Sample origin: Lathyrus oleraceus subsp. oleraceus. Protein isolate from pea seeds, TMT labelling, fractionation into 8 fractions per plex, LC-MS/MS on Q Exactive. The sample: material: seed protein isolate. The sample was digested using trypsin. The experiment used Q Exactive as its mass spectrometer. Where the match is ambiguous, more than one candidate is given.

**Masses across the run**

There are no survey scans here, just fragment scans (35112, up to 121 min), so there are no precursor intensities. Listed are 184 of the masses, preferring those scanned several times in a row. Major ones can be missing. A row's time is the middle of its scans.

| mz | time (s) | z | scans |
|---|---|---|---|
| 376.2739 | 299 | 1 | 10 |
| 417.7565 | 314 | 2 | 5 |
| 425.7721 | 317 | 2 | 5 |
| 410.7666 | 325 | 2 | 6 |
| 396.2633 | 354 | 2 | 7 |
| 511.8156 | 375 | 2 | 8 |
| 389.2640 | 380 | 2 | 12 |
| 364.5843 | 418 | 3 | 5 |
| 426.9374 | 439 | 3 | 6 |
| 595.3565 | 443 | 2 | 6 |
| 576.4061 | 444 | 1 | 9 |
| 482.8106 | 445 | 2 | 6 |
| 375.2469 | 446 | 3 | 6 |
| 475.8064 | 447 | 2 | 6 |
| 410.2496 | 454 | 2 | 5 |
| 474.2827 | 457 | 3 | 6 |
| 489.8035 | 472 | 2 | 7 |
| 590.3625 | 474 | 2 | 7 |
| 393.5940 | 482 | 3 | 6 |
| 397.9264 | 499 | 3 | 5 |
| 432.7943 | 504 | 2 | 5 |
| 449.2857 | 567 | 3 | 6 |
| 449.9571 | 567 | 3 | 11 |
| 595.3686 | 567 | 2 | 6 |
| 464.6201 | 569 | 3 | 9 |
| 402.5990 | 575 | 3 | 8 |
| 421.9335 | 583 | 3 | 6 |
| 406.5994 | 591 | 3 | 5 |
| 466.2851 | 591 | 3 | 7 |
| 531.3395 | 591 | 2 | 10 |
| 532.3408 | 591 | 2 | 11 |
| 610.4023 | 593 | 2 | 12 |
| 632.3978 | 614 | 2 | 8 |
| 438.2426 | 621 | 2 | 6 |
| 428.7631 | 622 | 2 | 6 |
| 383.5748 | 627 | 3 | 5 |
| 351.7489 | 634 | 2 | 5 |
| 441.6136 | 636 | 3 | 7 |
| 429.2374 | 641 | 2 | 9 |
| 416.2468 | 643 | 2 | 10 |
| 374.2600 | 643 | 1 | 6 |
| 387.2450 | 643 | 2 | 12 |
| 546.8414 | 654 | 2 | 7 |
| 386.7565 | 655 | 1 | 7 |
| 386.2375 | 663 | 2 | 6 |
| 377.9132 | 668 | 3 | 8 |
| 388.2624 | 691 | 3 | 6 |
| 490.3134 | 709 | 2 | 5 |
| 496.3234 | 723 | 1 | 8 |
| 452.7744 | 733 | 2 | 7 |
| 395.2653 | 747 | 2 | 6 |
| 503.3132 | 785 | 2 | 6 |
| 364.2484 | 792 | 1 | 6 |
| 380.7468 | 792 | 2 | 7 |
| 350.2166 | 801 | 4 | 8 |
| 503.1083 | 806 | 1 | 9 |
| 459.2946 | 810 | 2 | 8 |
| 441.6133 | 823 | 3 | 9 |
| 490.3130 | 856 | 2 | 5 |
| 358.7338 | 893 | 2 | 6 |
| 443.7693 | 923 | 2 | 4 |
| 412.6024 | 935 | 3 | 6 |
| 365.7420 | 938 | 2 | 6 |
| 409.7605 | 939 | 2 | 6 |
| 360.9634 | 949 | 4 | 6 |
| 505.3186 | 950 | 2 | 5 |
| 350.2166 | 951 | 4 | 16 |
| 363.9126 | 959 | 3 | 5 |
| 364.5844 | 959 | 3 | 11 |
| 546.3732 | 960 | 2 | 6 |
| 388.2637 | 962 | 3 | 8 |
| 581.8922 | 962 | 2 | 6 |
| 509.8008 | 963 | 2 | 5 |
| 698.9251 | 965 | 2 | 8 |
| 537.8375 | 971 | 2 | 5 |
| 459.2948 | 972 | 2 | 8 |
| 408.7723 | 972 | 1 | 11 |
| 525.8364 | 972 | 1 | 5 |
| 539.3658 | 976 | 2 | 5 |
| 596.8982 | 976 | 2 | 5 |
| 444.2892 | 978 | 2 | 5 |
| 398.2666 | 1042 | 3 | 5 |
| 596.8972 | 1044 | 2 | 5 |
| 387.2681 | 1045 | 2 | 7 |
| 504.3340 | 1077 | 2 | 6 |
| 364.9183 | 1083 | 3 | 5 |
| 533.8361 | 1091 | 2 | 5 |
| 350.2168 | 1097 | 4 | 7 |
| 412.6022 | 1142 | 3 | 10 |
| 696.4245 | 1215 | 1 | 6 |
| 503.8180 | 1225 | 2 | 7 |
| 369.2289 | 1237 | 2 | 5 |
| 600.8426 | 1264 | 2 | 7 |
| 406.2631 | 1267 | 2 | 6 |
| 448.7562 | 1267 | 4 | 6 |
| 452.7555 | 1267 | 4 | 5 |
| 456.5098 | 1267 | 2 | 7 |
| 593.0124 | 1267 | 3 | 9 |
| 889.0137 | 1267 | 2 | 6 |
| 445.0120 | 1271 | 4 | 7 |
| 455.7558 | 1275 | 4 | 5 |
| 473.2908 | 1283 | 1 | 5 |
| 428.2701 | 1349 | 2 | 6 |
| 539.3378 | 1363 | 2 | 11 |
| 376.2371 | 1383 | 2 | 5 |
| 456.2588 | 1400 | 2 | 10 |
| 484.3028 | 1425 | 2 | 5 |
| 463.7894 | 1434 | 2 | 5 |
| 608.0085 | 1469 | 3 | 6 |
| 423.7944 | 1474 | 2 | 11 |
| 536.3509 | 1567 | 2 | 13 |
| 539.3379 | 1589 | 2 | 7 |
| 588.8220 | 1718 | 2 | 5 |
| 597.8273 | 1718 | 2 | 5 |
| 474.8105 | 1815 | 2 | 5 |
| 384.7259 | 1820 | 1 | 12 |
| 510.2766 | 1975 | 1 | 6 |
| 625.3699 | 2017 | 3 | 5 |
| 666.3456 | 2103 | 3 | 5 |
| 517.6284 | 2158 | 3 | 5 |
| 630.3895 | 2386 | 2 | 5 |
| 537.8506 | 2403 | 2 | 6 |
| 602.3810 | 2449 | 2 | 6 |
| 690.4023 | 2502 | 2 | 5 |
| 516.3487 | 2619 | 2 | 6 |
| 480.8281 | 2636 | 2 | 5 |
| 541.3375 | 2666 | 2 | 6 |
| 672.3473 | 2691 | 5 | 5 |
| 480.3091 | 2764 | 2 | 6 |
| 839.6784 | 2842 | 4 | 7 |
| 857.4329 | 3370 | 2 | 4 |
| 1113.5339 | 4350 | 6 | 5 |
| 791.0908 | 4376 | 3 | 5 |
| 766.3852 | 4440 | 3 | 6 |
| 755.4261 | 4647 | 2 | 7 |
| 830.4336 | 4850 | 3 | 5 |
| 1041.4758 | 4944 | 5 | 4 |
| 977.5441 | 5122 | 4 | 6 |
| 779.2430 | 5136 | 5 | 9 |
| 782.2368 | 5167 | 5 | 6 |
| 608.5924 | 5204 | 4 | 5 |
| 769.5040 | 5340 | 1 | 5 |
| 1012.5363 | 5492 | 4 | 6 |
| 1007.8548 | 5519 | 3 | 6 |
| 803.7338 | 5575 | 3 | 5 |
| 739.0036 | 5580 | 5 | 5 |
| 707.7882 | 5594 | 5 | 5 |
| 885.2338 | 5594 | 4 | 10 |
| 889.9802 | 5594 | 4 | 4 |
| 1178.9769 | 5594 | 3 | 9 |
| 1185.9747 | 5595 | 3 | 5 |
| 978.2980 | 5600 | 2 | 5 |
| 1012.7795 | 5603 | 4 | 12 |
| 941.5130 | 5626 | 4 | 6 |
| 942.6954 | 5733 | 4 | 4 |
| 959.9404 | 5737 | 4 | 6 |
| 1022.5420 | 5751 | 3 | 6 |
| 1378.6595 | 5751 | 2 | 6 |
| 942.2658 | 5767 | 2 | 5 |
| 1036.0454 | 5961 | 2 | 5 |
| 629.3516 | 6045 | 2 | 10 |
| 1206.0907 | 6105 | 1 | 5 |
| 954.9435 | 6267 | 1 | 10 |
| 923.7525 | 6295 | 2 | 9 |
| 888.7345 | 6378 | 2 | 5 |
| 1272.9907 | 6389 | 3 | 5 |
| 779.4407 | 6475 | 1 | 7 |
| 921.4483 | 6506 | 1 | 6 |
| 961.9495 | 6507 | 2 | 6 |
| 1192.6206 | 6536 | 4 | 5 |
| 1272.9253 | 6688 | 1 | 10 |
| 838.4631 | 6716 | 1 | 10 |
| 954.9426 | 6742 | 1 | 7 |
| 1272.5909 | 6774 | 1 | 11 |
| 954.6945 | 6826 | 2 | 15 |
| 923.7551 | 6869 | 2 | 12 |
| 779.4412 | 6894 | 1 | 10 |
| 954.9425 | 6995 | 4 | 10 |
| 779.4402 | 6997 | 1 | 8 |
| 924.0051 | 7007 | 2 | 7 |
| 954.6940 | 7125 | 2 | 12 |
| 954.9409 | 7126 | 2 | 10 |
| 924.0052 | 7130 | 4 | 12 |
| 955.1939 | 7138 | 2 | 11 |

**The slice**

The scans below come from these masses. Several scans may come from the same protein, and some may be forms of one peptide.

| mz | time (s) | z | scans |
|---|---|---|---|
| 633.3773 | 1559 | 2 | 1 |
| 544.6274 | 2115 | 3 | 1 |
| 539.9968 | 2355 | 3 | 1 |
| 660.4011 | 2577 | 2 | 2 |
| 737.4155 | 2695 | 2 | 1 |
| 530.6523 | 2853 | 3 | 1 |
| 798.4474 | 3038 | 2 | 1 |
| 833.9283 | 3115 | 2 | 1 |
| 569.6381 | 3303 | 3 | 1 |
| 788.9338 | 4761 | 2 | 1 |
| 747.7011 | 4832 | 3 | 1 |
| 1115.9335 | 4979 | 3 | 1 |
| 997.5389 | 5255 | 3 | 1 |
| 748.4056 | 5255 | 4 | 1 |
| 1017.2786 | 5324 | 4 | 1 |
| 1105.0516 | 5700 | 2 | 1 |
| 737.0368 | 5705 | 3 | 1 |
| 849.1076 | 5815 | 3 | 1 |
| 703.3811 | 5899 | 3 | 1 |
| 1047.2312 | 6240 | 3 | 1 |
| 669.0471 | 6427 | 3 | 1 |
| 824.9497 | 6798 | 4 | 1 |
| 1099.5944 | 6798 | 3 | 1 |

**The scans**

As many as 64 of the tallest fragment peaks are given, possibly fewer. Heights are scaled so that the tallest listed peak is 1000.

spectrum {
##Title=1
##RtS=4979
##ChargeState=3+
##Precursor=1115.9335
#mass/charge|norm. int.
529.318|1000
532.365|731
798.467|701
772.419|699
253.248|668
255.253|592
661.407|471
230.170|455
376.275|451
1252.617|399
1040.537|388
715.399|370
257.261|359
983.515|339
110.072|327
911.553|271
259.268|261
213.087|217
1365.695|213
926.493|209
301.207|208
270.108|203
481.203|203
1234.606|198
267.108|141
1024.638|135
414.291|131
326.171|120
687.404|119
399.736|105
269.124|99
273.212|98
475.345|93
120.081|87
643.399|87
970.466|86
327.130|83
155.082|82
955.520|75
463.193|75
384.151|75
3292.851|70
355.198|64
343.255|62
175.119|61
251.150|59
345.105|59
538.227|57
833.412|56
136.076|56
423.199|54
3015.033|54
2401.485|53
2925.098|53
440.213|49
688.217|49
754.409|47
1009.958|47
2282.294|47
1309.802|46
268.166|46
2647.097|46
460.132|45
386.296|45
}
Top hit: (tmt)-ALDWGPGGGPDLIVDDGGDATLLIHEGVK(tmt)
Posterior probability: 0.99
Protein: Adenosylhomocysteinase (KIW84_071912, A0A9D4VK01)
Fragment assignments: 376.28 = y1, 475.35 = y2, 532.37 = y3, 661.41 = y4, 798.47 = y5, 399.74 = y5²⁺, 911.55 = y6, 1024.64 = y7, 1309.80 = y10, 301.21 = b1, 414.29 = b2, 529.32 = b3, 715.40 = b4, 772.42 = b5, 926.49 = b7, 983.52 = b8, 1040.54 = b9, 1252.62 = b11, 1365.70 = b12, 643.40 = y4-H2O, 754.41 = b5-H2O, 1234.61 = b11-H2O, 273.21 = a1, 386.30 = a2, 687.40 = a4, 955.52 = a8, 155.08 = GP internal, 213.09 = PD internal, 251.15 = IH internal, 267.11 = HE internal, 269.12 = GPGG internal, 270.11 = GPD internal, 326.17 = PDL internal, 327.13 = GGPD internal, 345.11 = DDGG internal, 423.20 = HEGV internal, 481.20 = PGGGPD internal, 110.07 = H immonium, 230.17 = whole tag

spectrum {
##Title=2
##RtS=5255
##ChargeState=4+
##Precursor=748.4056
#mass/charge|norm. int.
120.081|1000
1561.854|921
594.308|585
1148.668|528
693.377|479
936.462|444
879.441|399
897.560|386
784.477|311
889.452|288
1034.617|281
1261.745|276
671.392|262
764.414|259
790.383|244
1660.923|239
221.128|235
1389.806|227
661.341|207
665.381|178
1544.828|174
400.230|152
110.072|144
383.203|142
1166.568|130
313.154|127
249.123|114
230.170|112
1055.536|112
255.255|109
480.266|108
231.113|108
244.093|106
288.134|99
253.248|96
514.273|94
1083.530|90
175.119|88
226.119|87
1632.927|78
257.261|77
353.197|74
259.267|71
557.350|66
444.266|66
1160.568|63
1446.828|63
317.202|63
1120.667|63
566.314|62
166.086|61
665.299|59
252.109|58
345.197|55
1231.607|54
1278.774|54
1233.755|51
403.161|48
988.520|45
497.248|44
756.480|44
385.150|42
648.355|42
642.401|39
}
Top hit: (tmt)-DVLNILHNLQGDVVAGDVVEFNPQR
Posterior probability: 0.99
Protein: arginase (KIW84_076429, A0A9D4VY69)
Fragment assignments: 175.12 = y1, 400.23 = y3, 514.27 = y4, 661.34 = y5, 790.38 = y6, 889.45 = y7, 988.52 = y8, 1160.57 = y10, 1231.61 = y11, 345.20 = b1, 444.27 = b2, 557.35 = b3, 671.39 = b4, 784.48 = b5, 897.56 = b6, 1034.62 = b7, 1148.67 = b8, 1261.75 = b9, 1389.81 = b10, 1446.83 = b11, 1561.85 = b12, 1660.92 = b13, 383.20 = y3-NH3, 497.25 = y4-NH3, 1544.83 = b12-NH3, 317.20 = a1, 756.48 = a5, 1120.67 = a8, 1233.76 = a9, 1632.93 = a13, 226.12 = PQ internal, 244.09 = AGD internal, 252.11 = HN internal, 110.07 = H immonium, 120.08 = F immonium, 230.17 = whole tag

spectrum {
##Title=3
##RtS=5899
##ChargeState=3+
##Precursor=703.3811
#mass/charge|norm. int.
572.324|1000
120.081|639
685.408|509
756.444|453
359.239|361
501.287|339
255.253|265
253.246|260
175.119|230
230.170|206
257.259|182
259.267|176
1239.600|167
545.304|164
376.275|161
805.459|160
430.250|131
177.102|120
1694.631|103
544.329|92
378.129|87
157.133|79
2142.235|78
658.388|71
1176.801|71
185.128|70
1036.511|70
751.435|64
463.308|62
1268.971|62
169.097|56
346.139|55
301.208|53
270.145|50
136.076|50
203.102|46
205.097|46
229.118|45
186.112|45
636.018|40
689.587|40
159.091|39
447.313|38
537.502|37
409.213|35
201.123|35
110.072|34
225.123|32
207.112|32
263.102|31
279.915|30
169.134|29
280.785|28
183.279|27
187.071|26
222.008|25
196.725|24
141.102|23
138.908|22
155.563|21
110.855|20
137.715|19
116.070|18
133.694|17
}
Top hit: (tmt)-AEAAIAIGFDDFIADALR
Posterior probability: 0.99
Protein: CMP/dCMP-type deaminase domain-containing protein (KIW84_040742, A0A9D4XB30)
Fragment assignments: 175.12 = y1, 359.24 = y3, 545.30 = y5, 658.39 = y6, 805.46 = y7, 1239.60 = y11, 301.21 = b1, 430.25 = b2, 501.29 = b3, 572.32 = b4, 685.41 = b5, 756.44 = b6, 544.33 = a4, 157.13 = AI-CO internal, 177.10 = GF-CO internal, 185.13 = AI internal, 187.07 = AD internal, 205.10 = GF internal, 263.10 = FD internal, 378.13 = FDD internal, 120.08 = F immonium, 230.17 = whole tag

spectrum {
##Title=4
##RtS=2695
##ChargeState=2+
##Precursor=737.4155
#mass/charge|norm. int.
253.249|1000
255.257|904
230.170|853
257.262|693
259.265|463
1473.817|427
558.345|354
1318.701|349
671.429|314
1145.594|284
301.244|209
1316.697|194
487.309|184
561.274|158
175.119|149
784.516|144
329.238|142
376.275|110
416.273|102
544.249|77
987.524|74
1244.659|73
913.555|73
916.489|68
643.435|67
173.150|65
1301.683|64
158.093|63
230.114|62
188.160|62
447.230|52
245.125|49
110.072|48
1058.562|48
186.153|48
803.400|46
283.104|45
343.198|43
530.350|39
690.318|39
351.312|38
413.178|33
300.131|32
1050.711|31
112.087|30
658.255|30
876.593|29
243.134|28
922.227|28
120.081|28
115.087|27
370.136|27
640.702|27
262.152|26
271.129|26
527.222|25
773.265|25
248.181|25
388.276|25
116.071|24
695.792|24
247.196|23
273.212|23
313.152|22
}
Top hit: (tmt)-VSAALLENGQSR
Posterior probability: 0.99
Protein: arginase (KIW84_076429, A0A9D4VY69)
Fragment assignments: 175.12 = y1, 262.15 = y2, 447.23 = y4, 561.27 = y5, 690.32 = y6, 803.40 = y7, 916.49 = y8, 987.52 = y9, 1058.56 = y10, 1145.59 = y11, 329.24 = b1, 416.27 = b2, 487.31 = b3, 558.35 = b4, 671.43 = b5, 784.52 = b6, 913.56 = b7, 158.09 = y1-NH3, 245.13 = y2-NH3, 544.25 = y5-NH3, 301.24 = a1, 388.28 = a2, 530.35 = a4, 643.44 = a5, 1473.82 = p, 230.11 = SAA internal, 300.13 = NGQ internal, 343.20 = SAAL internal, 112.09 = R-NH3 immonium, 230.17 = whole tag

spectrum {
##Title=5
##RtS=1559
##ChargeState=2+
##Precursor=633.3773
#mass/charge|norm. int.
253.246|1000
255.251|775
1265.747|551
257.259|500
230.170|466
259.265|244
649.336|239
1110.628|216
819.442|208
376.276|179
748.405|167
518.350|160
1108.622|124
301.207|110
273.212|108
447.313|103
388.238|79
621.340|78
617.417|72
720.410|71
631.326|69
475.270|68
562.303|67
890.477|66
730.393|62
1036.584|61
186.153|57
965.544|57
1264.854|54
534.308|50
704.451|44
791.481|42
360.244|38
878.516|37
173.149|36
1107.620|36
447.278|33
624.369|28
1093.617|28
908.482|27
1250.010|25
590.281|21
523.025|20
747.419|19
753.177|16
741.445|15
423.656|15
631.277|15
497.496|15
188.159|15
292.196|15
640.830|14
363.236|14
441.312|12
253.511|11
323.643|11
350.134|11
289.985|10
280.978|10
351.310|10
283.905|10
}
Top hit: (tmt)-ASSSSVAAK(tmt)
Posterior probability: 0.99
Protein: Complex III subunit II (KIW84_070535, A0A9D4VI25)
Fragment assignments: 376.28 = y1, 447.31 = y2, 518.35 = y3, 617.42 = y4, 704.45 = y5, 791.48 = y6, 878.52 = y7, 965.54 = y8, 301.21 = b1, 388.24 = b2, 475.27 = b3, 562.30 = b4, 649.34 = b5, 748.41 = b6, 819.44 = b7, 890.48 = b8, 631.33 = b5-H2O, 730.39 = b6-H2O, 273.21 = a1, 360.24 = a2, 447.28 = a3, 534.31 = a4, 621.34 = a5, 720.41 = a6, 624.37 = p-H2O²⁺, 1265.75 = p, 230.17 = whole tag

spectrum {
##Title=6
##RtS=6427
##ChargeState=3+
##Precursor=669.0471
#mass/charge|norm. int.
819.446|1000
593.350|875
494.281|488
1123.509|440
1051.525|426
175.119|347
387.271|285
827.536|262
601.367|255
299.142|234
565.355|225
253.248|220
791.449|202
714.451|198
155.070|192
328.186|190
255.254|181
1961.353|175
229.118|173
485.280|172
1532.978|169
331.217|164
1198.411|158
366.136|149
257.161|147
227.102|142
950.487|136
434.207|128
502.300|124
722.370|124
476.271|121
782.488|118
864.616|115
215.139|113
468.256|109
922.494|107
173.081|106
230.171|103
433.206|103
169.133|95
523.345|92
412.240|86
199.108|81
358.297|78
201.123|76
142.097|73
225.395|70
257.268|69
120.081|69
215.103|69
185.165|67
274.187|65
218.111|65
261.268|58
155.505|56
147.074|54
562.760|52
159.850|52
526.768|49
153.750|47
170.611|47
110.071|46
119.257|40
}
Top hit: (tmt)-TYVPEMVELLVDIVR
Posterior probability: 0.99
Protein: Complex III subunit II (KIW84_070535, A0A9D4VI25)
Fragment assignments: 175.12 = y1, 274.19 = y2, 387.27 = y3, 502.30 = y4, 601.37 = y5, 714.45 = y6, 827.54 = y7, 331.22 = b1, 494.28 = b2, 593.35 = b3, 819.45 = b5, 950.49 = b6, 257.16 = y2-NH3, 476.27 = b2-H2O, 565.36 = a3, 791.45 = a5, 922.49 = a6, 199.11 = PE-CO internal, 201.12 = VE-CO internal, 215.10 = VD internal, 227.10 = PE internal, 229.12 = VE internal, 328.19 = LVD internal, 230.17 = whole tag

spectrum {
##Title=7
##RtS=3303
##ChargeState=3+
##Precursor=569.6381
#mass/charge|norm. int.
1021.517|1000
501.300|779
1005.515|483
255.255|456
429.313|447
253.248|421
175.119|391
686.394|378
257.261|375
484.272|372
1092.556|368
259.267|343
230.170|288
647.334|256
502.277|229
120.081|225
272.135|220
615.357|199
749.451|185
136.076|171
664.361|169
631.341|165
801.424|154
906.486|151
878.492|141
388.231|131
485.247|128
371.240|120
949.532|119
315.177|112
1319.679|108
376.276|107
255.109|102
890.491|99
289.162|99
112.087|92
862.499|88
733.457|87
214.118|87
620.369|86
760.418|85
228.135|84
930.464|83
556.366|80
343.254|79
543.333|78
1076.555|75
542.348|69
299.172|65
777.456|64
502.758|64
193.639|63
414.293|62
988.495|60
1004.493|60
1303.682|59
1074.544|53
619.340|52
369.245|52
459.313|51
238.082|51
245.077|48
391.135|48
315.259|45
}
Top hit: (tmt)-RDYLEDALNVNR
Posterior probability: 0.75
Fragment assignments: 175.12 = y1, 289.16 = y2, 388.23 = y3, 502.28 = y4, 615.36 = y5, 686.39 = y6, 801.42 = y7, 930.46 = y8, 193.64 = b1²⁺, 501.30 = b2, 664.36 = b3, 906.49 = b5, 1021.52 = b6, 1092.56 = b7, 1319.68 = b9, 272.14 = y2-NH3, 485.25 = y4-NH3, 484.27 = b2-NH3, 647.33 = b3-NH3, 760.42 = b4-NH3, 1004.49 = b6-NH3, 1074.54 = b7-H2O, 878.49 = a5, 214.12 = NV internal, 228.14 = LN internal, 245.08 = ED internal, 299.17 = ALN internal, 112.09 = R-NH3 immonium, 136.08 = Y immonium, 230.17 = whole tag

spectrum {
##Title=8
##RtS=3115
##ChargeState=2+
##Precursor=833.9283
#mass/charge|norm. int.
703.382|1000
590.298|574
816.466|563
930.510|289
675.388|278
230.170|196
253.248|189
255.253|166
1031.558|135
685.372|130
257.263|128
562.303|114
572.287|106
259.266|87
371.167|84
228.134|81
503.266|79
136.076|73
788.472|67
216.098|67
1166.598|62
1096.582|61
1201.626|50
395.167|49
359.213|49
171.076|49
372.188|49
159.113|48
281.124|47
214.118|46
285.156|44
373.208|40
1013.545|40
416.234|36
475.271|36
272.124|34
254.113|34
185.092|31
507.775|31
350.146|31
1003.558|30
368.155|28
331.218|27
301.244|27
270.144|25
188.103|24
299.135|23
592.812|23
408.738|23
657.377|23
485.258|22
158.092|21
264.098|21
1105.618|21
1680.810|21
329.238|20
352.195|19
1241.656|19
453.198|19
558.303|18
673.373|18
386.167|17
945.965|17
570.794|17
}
Top hit: not identified

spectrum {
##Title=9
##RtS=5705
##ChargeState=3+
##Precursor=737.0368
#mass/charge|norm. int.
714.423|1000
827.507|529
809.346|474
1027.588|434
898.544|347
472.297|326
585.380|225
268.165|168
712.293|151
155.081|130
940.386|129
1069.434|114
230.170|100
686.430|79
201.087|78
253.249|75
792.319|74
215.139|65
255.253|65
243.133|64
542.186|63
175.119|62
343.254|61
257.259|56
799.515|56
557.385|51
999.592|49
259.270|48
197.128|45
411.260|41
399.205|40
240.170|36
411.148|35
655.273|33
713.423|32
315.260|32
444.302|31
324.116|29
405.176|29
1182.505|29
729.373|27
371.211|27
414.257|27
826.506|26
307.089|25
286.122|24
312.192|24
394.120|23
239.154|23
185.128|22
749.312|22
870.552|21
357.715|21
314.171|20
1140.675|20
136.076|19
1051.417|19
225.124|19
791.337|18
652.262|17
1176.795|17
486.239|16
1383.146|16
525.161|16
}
Top hit: [+229.1629]-LEIELAEIEMPGLMSC[+45.9877]R
Posterior probability: 0.90
Protein: Adenosylhomocysteinase (KIW84_071912, A0A9D4VK01)
Fragment assignments: 175.12 = y1, 324.12 = y2, 411.15 = y3, 542.19 = y4, 655.27 = y5, 712.29 = y6, 809.35 = y7, 405.18 = y7²⁺, 940.39 = y8, 1069.43 = y9, 1182.51 = y10, 343.25 = b1, 472.30 = b2, 585.38 = b3, 714.42 = b4, 827.51 = b5, 898.54 = b6, 1027.59 = b7, 1140.68 = b8, 307.09 = y2-NH3, 394.12 = y3-NH3, 525.16 = y4-NH3, 791.34 = y7-H2O, 792.32 = y7-NH3, 1051.42 = y9-H2O, 315.26 = a1, 444.30 = a2, 557.39 = a3, 686.43 = a4, 799.52 = a5, 870.55 = a6, 999.59 = a7, 155.08 = PG internal, 185.13 = LA internal, 201.09 = AE internal, 215.14 = EI-CO internal, 225.12 = EI-H2O internal, 243.13 = EI internal, 268.17 = PGL internal, 286.12 = MPG internal, 314.17 = ELA internal, 399.21 = MPGL internal, 486.24 = PGLMS internal, 230.17 = whole tag

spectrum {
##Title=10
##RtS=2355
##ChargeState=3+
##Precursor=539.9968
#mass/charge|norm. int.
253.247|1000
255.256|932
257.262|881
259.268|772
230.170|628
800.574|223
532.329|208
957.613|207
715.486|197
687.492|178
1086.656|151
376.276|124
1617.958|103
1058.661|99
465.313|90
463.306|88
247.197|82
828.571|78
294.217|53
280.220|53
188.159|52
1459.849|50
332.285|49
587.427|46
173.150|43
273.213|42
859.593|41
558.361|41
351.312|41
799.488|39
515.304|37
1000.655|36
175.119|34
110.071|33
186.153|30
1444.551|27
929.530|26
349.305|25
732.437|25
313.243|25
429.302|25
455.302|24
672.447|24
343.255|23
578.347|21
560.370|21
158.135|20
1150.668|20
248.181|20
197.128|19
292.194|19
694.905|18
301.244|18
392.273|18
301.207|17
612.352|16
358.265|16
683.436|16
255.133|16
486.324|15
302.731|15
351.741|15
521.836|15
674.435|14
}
Top hit: (tmt)-K(tmt)QDVEPSK(tmt)
Posterior probability: 0.50
Protein: very-long-chain 3-oxoacyl-CoA synthase (KIW84_014294, A0A9D5BMI1), if the peptide is right
Fragment assignments: 376.28 = y1, 463.31 = y2, 587.43 = b1, 294.22 = b1²⁺, 715.49 = b2, 578.35 = b6²⁺, 358.27 = y1-H2O, 687.49 = a2, 230.17 = whole tag

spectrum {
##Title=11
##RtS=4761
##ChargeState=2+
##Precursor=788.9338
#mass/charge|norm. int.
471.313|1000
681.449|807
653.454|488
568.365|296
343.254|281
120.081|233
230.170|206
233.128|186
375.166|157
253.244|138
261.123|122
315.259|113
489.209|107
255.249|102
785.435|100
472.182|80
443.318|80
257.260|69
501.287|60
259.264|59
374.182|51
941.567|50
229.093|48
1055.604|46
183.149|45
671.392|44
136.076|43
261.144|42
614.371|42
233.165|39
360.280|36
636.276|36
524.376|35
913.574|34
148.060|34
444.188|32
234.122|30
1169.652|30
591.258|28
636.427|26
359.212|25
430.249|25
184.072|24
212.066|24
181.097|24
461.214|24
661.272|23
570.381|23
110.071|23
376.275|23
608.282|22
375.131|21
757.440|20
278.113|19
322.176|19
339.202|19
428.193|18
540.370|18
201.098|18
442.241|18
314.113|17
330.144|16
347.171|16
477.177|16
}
Top hit: (tmt)-LQPIPYNNFIE
Posterior probability: 0.99
Protein: Cytochrome P450 71A1 (KIW84_053466, A0A9D4WSV0)
Fragment assignments: 148.06 = y1, 261.14 = y2, 343.25 = b1, 471.31 = b2, 568.37 = b3, 681.45 = b4, 941.57 = b6, 1055.60 = b7, 1169.65 = b8, 315.26 = a1, 443.32 = a2, 540.37 = a3, 653.45 = a4, 913.57 = a6, 201.10 = NN-CO internal, 229.09 = NN internal, 233.13 = PY-CO internal, 261.12 = PY internal, 278.11 = YN internal, 339.20 = QPI internal, 375.17 = PYN internal, 489.21 = PYNN internal, 636.28 = PYNNF internal, 120.08 = F immonium, 136.08 = Y immonium, 230.17 = whole tag

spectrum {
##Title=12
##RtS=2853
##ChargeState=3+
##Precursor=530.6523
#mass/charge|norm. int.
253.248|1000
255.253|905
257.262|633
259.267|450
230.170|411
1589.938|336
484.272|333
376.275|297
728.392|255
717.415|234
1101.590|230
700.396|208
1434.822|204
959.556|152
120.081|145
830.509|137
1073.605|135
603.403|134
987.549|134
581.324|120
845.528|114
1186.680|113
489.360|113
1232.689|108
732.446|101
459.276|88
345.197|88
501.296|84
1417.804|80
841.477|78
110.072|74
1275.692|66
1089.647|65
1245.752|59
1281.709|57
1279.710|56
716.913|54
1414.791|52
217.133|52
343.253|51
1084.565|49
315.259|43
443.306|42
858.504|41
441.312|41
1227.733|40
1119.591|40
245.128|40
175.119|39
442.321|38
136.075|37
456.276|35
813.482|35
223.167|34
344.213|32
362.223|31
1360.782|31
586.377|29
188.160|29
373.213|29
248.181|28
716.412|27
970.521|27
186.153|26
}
Top hit: (tmt)-DRPFLENLK(tmt)
Posterior probability: 0.99
Protein: arginase (KIW84_076429, A0A9D4VY69)
Fragment assignments: 376.28 = y1, 489.36 = y2, 603.40 = y3, 732.45 = y4, 845.53 = y5, 1089.65 = y7, 1245.75 = y8, 345.20 = b1, 501.30 = b2, 373.21 = b4²⁺, 858.50 = b5, 987.55 = b6, 1101.59 = b7, 586.38 = y3-NH3, 1227.73 = y8-H2O, 484.27 = b2-NH3, 581.32 = b3-NH3, 728.39 = b4-NH3, 841.48 = b5-NH3, 970.52 = b6-NH3, 1084.57 = b7-NH3, 830.51 = a5, 959.56 = a6, 1589.94 = p, 120.08 = F immonium, 230.17 = whole tag

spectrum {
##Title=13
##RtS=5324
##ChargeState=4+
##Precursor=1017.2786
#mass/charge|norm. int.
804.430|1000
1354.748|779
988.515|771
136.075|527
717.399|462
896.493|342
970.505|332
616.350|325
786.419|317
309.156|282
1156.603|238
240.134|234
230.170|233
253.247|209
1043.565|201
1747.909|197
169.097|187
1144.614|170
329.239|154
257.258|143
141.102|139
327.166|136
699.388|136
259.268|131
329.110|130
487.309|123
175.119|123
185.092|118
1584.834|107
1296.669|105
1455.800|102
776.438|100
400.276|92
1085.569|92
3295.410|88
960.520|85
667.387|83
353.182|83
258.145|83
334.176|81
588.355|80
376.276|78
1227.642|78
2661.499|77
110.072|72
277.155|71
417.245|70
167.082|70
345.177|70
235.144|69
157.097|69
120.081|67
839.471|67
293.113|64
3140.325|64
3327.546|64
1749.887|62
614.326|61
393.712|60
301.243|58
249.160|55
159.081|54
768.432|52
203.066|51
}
Top hit: (tmt)-VASETSPSPAASIGLYVDSGSIYETPLTFGATHLLER
Posterior probability: 0.99
Protein: Complex III subunit II (KIW84_070535, A0A9D4VI25)
Fragment assignments: 175.12 = y1, 417.25 = y3, 667.39 = y5, 768.43 = y6, 839.47 = y7, 896.49 = y8, 1043.57 = y9, 1144.61 = y10, 1354.75 = y12, 1455.80 = y13, 1584.83 = y14, 1747.91 = y15, 329.24 = b1, 400.28 = b2, 487.31 = b3, 616.35 = b4, 717.40 = b5, 804.43 = b6, 988.52 = b8, 1085.57 = b9, 1156.60 = b10, 1227.64 = b11, 699.39 = b5-H2O, 786.42 = b6-H2O, 970.51 = b8-H2O, 1296.67 = b12-H2O, 301.24 = a1, 588.36 = a4, 776.44 = a6, 960.52 = a8, 141.10 = PA-CO internal, 157.10 = SP-CO internal, 167.08 = SP-H2O internal, 169.10 = PA internal, 185.09 = SP internal, 203.07 = DS internal, 240.13 = PAA internal, 249.16 = LY-CO internal, 258.15 = SIG internal, 277.16 = LY internal, 293.11 = YE internal, 327.17 = SPAA internal, 334.18 = GLY internal, 345.18 = SGSI internal, 353.18 = PSPA internal, 110.07 = H immonium, 120.08 = F immonium, 136.08 = Y immonium, 230.17 = whole tag

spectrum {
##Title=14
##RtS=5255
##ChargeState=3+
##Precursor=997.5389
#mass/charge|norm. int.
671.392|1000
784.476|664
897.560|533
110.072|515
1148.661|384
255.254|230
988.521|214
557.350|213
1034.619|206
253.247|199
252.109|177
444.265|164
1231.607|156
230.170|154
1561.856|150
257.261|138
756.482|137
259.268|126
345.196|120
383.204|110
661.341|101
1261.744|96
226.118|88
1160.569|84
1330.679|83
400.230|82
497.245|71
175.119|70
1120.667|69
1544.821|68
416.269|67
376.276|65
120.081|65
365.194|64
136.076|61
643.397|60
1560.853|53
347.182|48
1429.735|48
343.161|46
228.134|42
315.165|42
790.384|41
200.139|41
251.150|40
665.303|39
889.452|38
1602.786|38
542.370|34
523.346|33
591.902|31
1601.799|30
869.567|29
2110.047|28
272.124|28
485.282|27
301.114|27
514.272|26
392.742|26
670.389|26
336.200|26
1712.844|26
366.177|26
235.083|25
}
The same neutral mass as scan 2, at another charge and at about the same time. Recurring here: scan 2's y3, y4, y5, y6, y7, y8, y10 and y11.
Top hit: (tmt)-DVLNILHNLQGDVVAGDVVEFNPQR
Posterior probability: 0.99
Protein: arginase (KIW84_076429, A0A9D4VY69)
Fragment assignments: 175.12 = y1, 400.23 = y3, 514.27 = y4, 661.34 = y5, 790.38 = y6, 889.45 = y7, 988.52 = y8, 1160.57 = y10, 1231.61 = y11, 1330.68 = y12, 1429.74 = y13, 1601.80 = y15, 345.20 = b1, 444.27 = b2, 557.35 = b3, 671.39 = b4, 784.48 = b5, 897.56 = b6, 1034.62 = b7, 1148.66 = b8, 1261.74 = b9, 1561.86 = b12, 383.20 = y3-NH3, 497.25 = y4-NH3, 1544.82 = b12-NH3, 416.27 = a2, 643.40 = a4, 756.48 = a5, 869.57 = a6, 1120.67 = a8, 200.14 = LN-CO internal, 226.12 = PQ internal, 228.13 = LN internal, 251.15 = LH internal, 252.11 = HN internal, 272.12 = GDV internal, 301.11 = QGD internal, 343.16 = VAGD internal, 365.19 = LHN internal, 110.07 = H immonium, 120.08 = F immonium, 230.17 = whole tag

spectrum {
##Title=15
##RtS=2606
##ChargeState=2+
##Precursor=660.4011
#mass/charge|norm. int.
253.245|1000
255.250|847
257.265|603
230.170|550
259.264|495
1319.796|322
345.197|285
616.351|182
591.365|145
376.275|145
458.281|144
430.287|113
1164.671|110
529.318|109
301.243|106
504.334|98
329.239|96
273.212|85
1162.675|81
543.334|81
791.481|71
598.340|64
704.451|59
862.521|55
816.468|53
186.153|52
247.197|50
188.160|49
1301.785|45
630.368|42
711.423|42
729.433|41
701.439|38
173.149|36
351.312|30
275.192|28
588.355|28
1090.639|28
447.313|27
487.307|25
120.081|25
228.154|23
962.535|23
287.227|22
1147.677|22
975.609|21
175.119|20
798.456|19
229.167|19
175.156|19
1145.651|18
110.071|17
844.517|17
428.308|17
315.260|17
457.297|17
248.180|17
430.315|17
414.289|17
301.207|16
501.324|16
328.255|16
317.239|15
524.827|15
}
Top hit: (tmt)-DIASISQK(tmt)
Posterior probability: 0.99
Protein: Complex III subunit II (KIW84_070535, A0A9D4VI25)
Fragment assignments: 376.28 = y1, 504.33 = y2, 591.37 = y3, 704.45 = y4, 791.48 = y5, 862.52 = y6, 975.61 = y7, 345.20 = b1, 458.28 = b2, 529.32 = b3, 616.35 = b4, 729.43 = b5, 816.47 = b6, 487.31 = y2-NH3, 844.52 = y6-H2O, 598.34 = b4-H2O, 711.42 = b5-H2O, 798.46 = b6-H2O, 430.29 = a2, 501.32 = a3, 588.36 = a4, 701.44 = a5, 1319.80 = p, 230.17 = whole tag

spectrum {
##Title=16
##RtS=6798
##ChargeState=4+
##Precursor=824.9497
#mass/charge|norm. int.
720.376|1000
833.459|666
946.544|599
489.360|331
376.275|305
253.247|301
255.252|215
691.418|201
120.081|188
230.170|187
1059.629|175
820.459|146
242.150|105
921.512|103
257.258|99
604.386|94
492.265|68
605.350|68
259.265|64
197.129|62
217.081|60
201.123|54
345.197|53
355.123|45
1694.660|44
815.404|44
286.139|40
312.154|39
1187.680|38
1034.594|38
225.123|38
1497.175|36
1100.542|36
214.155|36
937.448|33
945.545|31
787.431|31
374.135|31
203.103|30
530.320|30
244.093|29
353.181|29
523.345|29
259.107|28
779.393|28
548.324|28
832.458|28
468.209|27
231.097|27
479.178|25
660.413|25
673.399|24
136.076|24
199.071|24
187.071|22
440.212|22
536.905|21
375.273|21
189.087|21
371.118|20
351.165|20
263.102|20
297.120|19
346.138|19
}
Top hit: (tmt)-DFLDILLQLQADGLSEFDLTESDLK(tmt)
Posterior probability: 0.99
Protein: Cytochrome P450 71A1 (KIW84_053466, A0A9D4WSV0)
Fragment assignments: 376.28 = y1, 489.36 = y2, 604.39 = y3, 691.42 = y4, 820.46 = y5, 921.51 = y6, 1034.59 = y7, 345.20 = b1, 492.27 = b2, 605.35 = b3, 720.38 = b4, 833.46 = b5, 946.54 = b6, 1059.63 = b7, 1187.68 = b8, 187.07 = AD internal, 189.09 = SE-CO internal, 199.07 = SE-H2O internal, 201.12 = LS internal, 203.10 = TE-CO internal, 214.16 = LQ-CO internal, 217.08 = SE internal, 231.10 = TE internal, 242.15 = LQ internal, 244.09 = ADG internal, 263.10 = FD internal, 286.14 = DGL internal, 479.18 = SEFD internal, 120.08 = F immonium, 230.17 = whole tag

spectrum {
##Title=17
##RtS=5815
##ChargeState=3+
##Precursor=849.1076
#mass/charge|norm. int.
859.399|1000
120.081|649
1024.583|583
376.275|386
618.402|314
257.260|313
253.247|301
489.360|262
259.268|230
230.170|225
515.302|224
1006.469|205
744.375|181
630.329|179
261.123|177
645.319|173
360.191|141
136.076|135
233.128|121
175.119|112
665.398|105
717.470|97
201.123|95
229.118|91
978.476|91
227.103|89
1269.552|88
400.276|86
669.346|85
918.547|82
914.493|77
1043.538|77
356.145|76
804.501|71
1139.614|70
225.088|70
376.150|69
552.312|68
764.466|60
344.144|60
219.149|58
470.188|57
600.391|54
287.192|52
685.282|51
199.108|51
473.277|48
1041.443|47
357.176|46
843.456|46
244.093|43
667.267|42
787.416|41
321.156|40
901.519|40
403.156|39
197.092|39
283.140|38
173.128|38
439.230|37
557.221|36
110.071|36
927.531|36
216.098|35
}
Top hit: (tmt)-GLDDNDFLTSVDPYVILTYR
Posterior probability: 0.85
Fragment assignments: 175.12 = y1, 439.23 = y3, 552.31 = y4, 665.40 = y5, 764.47 = y6, 927.53 = y7, 1024.58 = y8, 1139.61 = y9, 287.19 = b1, 400.28 = b2, 515.30 = b3, 630.33 = b4, 744.38 = b5, 859.40 = b6, 1006.47 = b7, 321.16 = y2-NH3, 978.48 = a7, 201.12 = LD-CO internal, 229.12 = LD internal, 233.13 = PY-CO internal, 261.12 = PY internal, 344.14 = LDD internal, 360.19 = PYV internal, 376.15 = DPY internal, 473.28 = PYVI internal, 120.08 = F immonium, 136.08 = Y immonium, 230.17 = whole tag

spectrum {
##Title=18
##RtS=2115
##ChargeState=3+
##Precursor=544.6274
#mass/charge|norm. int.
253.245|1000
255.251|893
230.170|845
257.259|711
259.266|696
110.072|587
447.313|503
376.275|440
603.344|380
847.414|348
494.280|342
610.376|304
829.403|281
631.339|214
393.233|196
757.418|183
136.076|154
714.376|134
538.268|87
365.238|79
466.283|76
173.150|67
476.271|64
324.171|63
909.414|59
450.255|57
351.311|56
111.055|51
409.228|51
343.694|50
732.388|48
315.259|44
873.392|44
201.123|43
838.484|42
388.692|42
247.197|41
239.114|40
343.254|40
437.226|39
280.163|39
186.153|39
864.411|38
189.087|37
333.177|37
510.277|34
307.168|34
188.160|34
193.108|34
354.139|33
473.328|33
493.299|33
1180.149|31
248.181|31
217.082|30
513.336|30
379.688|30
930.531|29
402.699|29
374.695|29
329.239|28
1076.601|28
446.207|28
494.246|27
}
Top hit: unknown

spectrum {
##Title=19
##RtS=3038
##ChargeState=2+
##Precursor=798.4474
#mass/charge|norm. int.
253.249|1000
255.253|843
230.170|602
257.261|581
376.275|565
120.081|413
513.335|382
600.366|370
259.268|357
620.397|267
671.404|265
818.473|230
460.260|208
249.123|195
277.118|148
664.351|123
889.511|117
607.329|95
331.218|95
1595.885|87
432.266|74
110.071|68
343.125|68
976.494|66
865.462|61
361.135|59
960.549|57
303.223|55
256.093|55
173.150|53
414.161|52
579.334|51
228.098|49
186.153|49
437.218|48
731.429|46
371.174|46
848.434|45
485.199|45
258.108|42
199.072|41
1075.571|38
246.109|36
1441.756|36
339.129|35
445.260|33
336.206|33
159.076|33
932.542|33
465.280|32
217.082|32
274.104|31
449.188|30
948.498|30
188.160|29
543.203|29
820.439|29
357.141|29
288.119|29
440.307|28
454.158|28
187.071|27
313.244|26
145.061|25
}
Top hit: (tmt)-TEFGPSQPFK(tmt)
Posterior probability: 0.99
Protein: Adenosylhomocysteinase (KIW84_071912, A0A9D4VK01)
Fragment assignments: 376.28 = y1, 620.40 = y3, 932.54 = y6, 331.22 = b1, 460.26 = b2, 607.33 = b3, 664.35 = b4, 848.43 = b6, 976.49 = b7, 731.43 = y4-NH3, 303.22 = a1, 432.27 = a2, 579.33 = a3, 820.44 = a6, 948.50 = a7, 1595.89 = p, 120.08 = F immonium, 230.17 = whole tag

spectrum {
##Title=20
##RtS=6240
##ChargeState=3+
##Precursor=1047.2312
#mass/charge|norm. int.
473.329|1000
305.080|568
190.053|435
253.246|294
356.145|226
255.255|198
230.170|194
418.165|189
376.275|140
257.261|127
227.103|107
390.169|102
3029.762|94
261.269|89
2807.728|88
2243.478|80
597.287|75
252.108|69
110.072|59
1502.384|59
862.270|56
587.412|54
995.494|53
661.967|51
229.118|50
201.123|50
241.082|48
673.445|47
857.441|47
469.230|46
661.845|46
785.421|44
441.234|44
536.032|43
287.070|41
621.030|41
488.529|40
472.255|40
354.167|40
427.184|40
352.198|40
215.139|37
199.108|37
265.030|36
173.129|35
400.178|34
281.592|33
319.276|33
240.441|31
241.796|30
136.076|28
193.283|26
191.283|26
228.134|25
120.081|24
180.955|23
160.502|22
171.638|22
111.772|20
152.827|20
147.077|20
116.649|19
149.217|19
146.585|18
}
Top hit: (ac)-M(ox)DLAPEELQFLTIHNILTESISIPK(tmt)
Posterior probability: 0.70
Protein: Transmembrane protein (KIW84_072284, A0A9D4VKJ4), if the peptide is right
Fragment assignments: 376.28 = y1, 473.33 = y2, 673.45 = y4, 190.05 = b1, 305.08 = b2, 418.17 = b3, 241.08 = b2-CH4SO, 287.07 = b2-H2O, 354.17 = b3-CH4SO, 390.17 = a3, 173.13 = SI-CO internal, 199.11 = PE-CO internal, 201.12 = SI internal, 215.14 = LT internal, 227.10 = PE internal, 228.13 = NI internal, 229.12 = DL internal, 252.11 = HN internal, 352.20 = TIH internal, 356.15 = PEE internal, 427.18 = APEE internal, 469.23 = PEEL internal, 597.29 = PEELQ internal, 110.07 = H immonium, 120.08 = F immonium, 230.17 = whole tag

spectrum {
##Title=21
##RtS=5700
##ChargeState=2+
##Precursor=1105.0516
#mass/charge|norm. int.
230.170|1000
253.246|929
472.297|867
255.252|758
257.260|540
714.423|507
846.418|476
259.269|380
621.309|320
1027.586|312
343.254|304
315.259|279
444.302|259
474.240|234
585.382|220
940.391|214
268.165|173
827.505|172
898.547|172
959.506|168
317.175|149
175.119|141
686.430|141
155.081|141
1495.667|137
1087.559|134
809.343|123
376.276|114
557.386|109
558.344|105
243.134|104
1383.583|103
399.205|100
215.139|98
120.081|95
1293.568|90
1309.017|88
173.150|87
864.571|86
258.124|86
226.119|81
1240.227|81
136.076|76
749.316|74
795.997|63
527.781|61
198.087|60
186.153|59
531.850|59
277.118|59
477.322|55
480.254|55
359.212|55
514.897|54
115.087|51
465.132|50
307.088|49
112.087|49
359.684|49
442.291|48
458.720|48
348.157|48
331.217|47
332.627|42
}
Same neutral mass as scan 9, in a different charge state and at about the same time. The peaks in common include that scan's b3, b4, b5, b6, b7, y1, y7 and y8.
Top hit: [+229.1629]-LEIELAEIEMPGLMSC[+45.9877]R
Posterior probability: 0.90
Protein: Adenosylhomocysteinase (KIW84_071912, A0A9D4VK01)
Fragment assignments: 175.12 = y1, 809.34 = y7, 940.39 = y8, 1495.67 = y13, 343.25 = b1, 472.30 = b2, 585.38 = b3, 714.42 = b4, 827.51 = b5, 898.55 = b6, 1027.59 = b7, 307.09 = y2-NH3, 315.26 = a1, 444.30 = a2, 557.39 = a3, 686.43 = a4, 268.17 = PGL internal, 399.21 = MPGL internal, 112.09 = R-NH3 immonium, 230.17 = whole tag

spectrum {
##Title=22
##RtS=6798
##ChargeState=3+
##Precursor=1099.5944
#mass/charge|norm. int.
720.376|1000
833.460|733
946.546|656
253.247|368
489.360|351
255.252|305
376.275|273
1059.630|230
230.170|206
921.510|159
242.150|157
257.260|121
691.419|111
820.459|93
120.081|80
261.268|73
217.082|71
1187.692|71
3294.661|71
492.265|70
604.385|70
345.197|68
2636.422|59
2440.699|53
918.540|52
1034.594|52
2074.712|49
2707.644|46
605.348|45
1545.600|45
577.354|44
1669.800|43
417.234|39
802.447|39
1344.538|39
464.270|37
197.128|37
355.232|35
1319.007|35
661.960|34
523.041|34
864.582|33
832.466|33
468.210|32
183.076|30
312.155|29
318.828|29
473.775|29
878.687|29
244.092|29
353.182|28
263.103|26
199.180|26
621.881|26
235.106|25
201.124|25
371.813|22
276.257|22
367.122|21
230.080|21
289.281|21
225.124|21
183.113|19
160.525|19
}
Same neutral mass as scan 16, at another charge and at about the same time. Shared peaks include scan 16's b8, y1, y2, y3, y4, y5, y6 and y7.
Top hit: (tmt)-DFLDILLQLQADGLSEFDLTESDLK(tmt)
Posterior probability: 0.99
Protein: Cytochrome P450 71A1 (KIW84_053466, A0A9D4WSV0)
Fragment assignments: 376.28 = y1, 489.36 = y2, 604.39 = y3, 691.42 = y4, 820.46 = y5, 921.51 = y6, 1034.59 = y7, 345.20 = b1, 492.27 = b2, 605.35 = b3, 720.38 = b4, 833.46 = b5, 946.55 = b6, 1059.63 = b7, 1187.69 = b8, 802.45 = y5-H2O, 464.27 = a2, 577.35 = a3, 183.11 = LS-H2O internal, 201.12 = LS internal, 217.08 = SE internal, 235.11 = FD-CO internal, 242.15 = LQ internal, 244.09 = ADG internal, 263.10 = FD internal, 355.23 = LLQ internal, 120.08 = F immonium, 230.17 = whole tag

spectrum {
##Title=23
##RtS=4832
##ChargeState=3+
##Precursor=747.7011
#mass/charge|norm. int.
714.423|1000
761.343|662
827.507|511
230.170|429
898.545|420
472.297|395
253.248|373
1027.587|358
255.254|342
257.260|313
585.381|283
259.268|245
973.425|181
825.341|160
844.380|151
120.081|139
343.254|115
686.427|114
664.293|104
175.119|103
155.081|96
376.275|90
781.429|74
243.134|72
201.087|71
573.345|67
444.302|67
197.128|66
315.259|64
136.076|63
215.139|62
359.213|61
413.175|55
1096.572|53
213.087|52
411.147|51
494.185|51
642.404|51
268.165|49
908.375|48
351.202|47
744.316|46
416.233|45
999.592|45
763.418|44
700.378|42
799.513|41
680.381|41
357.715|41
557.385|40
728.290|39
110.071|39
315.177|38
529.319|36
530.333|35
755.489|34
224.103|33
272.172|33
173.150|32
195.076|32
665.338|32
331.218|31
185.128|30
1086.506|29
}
Relative to scan 21, this peptide measures about 31.99 Da heavier. The peaks in common include that scan's b1, b2, b3, b4, b5, b6, b7 and y1.
Top hit: [+229.1629]-LEIELAEIEM[+15.9949]PGLM[+15.9949]SC[+45.9877]R
Posterior probability: 0.90
Protein: Adenosylhomocysteinase (KIW84_071912, A0A9D4VK01)
Fragment assignments: 175.12 = y1, 411.15 = y3, 728.29 = y6, 825.34 = y7, 413.18 = y7²⁺, 343.25 = b1, 472.30 = b2, 585.38 = b3, 714.42 = b4, 827.51 = b5, 898.55 = b6, 1027.59 = b7, 494.19 = y4-CH4SO, 664.29 = y6-CH4SO, 761.34 = y7-CH4SO, 908.38 = y8-CH4SO, 315.26 = a1, 444.30 = a2, 557.39 = a3, 686.43 = a4, 799.51 = a5, 999.59 = a7, 155.08 = PG internal, 185.13 = LA internal, 201.09 = AE internal, 215.14 = EI-CO internal, 243.13 = EI internal, 268.17 = PGL internal, 230.17 = whole tag

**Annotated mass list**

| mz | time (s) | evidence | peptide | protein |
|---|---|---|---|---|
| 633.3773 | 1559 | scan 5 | (tmt)-ASSSSVAAK(tmt) | Complex III subunit II (A0A9D4VI25) |
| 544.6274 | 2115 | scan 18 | unlabelled | - |
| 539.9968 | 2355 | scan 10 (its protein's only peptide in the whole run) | (tmt)-K(tmt)QDVEPSK(tmt) (uncertain) | very-long-chain 3-oxoacyl-CoA synthase (A0A9D5BMI1), if the peptide is right (rests on one peptide) |
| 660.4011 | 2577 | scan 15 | (tmt)-DIASISQK(tmt) | Complex III subunit II (A0A9D4VI25) |
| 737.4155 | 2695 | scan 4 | (tmt)-VSAALLENGQSR | arginase (A0A9D4VY69) |
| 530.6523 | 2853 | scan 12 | (tmt)-DRPFLENLK(tmt) | arginase (A0A9D4VY69) |
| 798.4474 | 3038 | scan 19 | (tmt)-TEFGPSQPFK(tmt) | Adenosylhomocysteinase (A0A9D4VK01) |
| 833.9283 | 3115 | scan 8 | unlabelled | - |
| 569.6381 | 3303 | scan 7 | (tmt)-RDYLEDALNVNR (uncertain) | - |
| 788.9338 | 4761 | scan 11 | (tmt)-LQPIPYNNFIE | Cytochrome P450 71A1 (A0A9D4WSV0) |
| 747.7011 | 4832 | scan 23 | [+229.1629]-LEIELAEIEM[+15.9949]PGLM[+15.9949]SC[+45.9877]R | Adenosylhomocysteinase (A0A9D4VK01) |
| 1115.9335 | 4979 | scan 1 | (tmt)-ALDWGPGGGPDLIVDDGGDATLLIHEGVK(tmt) | Adenosylhomocysteinase (A0A9D4VK01) |
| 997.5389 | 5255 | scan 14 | (tmt)-DVLNILHNLQGDVVAGDVVEFNPQR | arginase (A0A9D4VY69) |
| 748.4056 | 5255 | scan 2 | (tmt)-DVLNILHNLQGDVVAGDVVEFNPQR | arginase (A0A9D4VY69) |
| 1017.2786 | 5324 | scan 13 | (tmt)-VASETSPSPAASIGLYVDSGSIYETPLTFGATHLLER | Complex III subunit II (A0A9D4VI25) |
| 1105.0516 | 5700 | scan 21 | [+229.1629]-LEIELAEIEMPGLMSC[+45.9877]R | Adenosylhomocysteinase (A0A9D4VK01) |
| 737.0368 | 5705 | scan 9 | [+229.1629]-LEIELAEIEMPGLMSC[+45.9877]R | Adenosylhomocysteinase (A0A9D4VK01) |
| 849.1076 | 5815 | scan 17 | (tmt)-GLDDNDFLTSVDPYVILTYR | - |
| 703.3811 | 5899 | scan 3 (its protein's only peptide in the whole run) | (tmt)-AEAAIAIGFDDFIADALR | CMP/dCMP-type deaminase domain-containing protein (A0A9D4XB30) (rests on one peptide) |
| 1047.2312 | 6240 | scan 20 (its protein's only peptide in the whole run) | (ac)-M(ox)DLAPEELQFLTIHNILTESISIPK(tmt) (uncertain) | Transmembrane protein (A0A9D4VKJ4), if the peptide is right (rests on one peptide) |
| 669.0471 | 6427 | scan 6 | (tmt)-TYVPEMVELLVDIVR | Complex III subunit II (A0A9D4VI25) |
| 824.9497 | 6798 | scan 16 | (tmt)-DFLDILLQLQADGLSEFDLTESDLK(tmt) | Cytochrome P450 71A1 (A0A9D4WSV0) |
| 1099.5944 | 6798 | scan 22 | (tmt)-DFLDILLQLQADGLSEFDLTESDLK(tmt) | Cytochrome P450 71A1 (A0A9D4WSV0) |

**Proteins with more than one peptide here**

- Scans 1, 9, 19, 21 and 23: 3 peptides of Adenosylhomocysteinase (KIW84_071912, A0A9D4VK01). These scans cover residues 27-53 and 124-152 of its 245 residues.
- Scans 2, 4, 12 and 14: 3 peptides of arginase (KIW84_076429, A0A9D4VY69). These scans cover residues 20-31, 245-253 and 290-314 of its 338 residues.
- Scans 5, 6, 13 and 15: 4 peptides of Complex III subunit II (KIW84_070535, A0A9D4VI25). These scans cover residues 27-35, 90-126, 169-183 and 471-478 of its 508 residues.
- Scans 11, 16 and 22: 2 peptides of Cytochrome P450 71A1 (KIW84_053466, A0A9D4WSV0). These scans cover residues 206-230 and 432-442 of its 442 residues.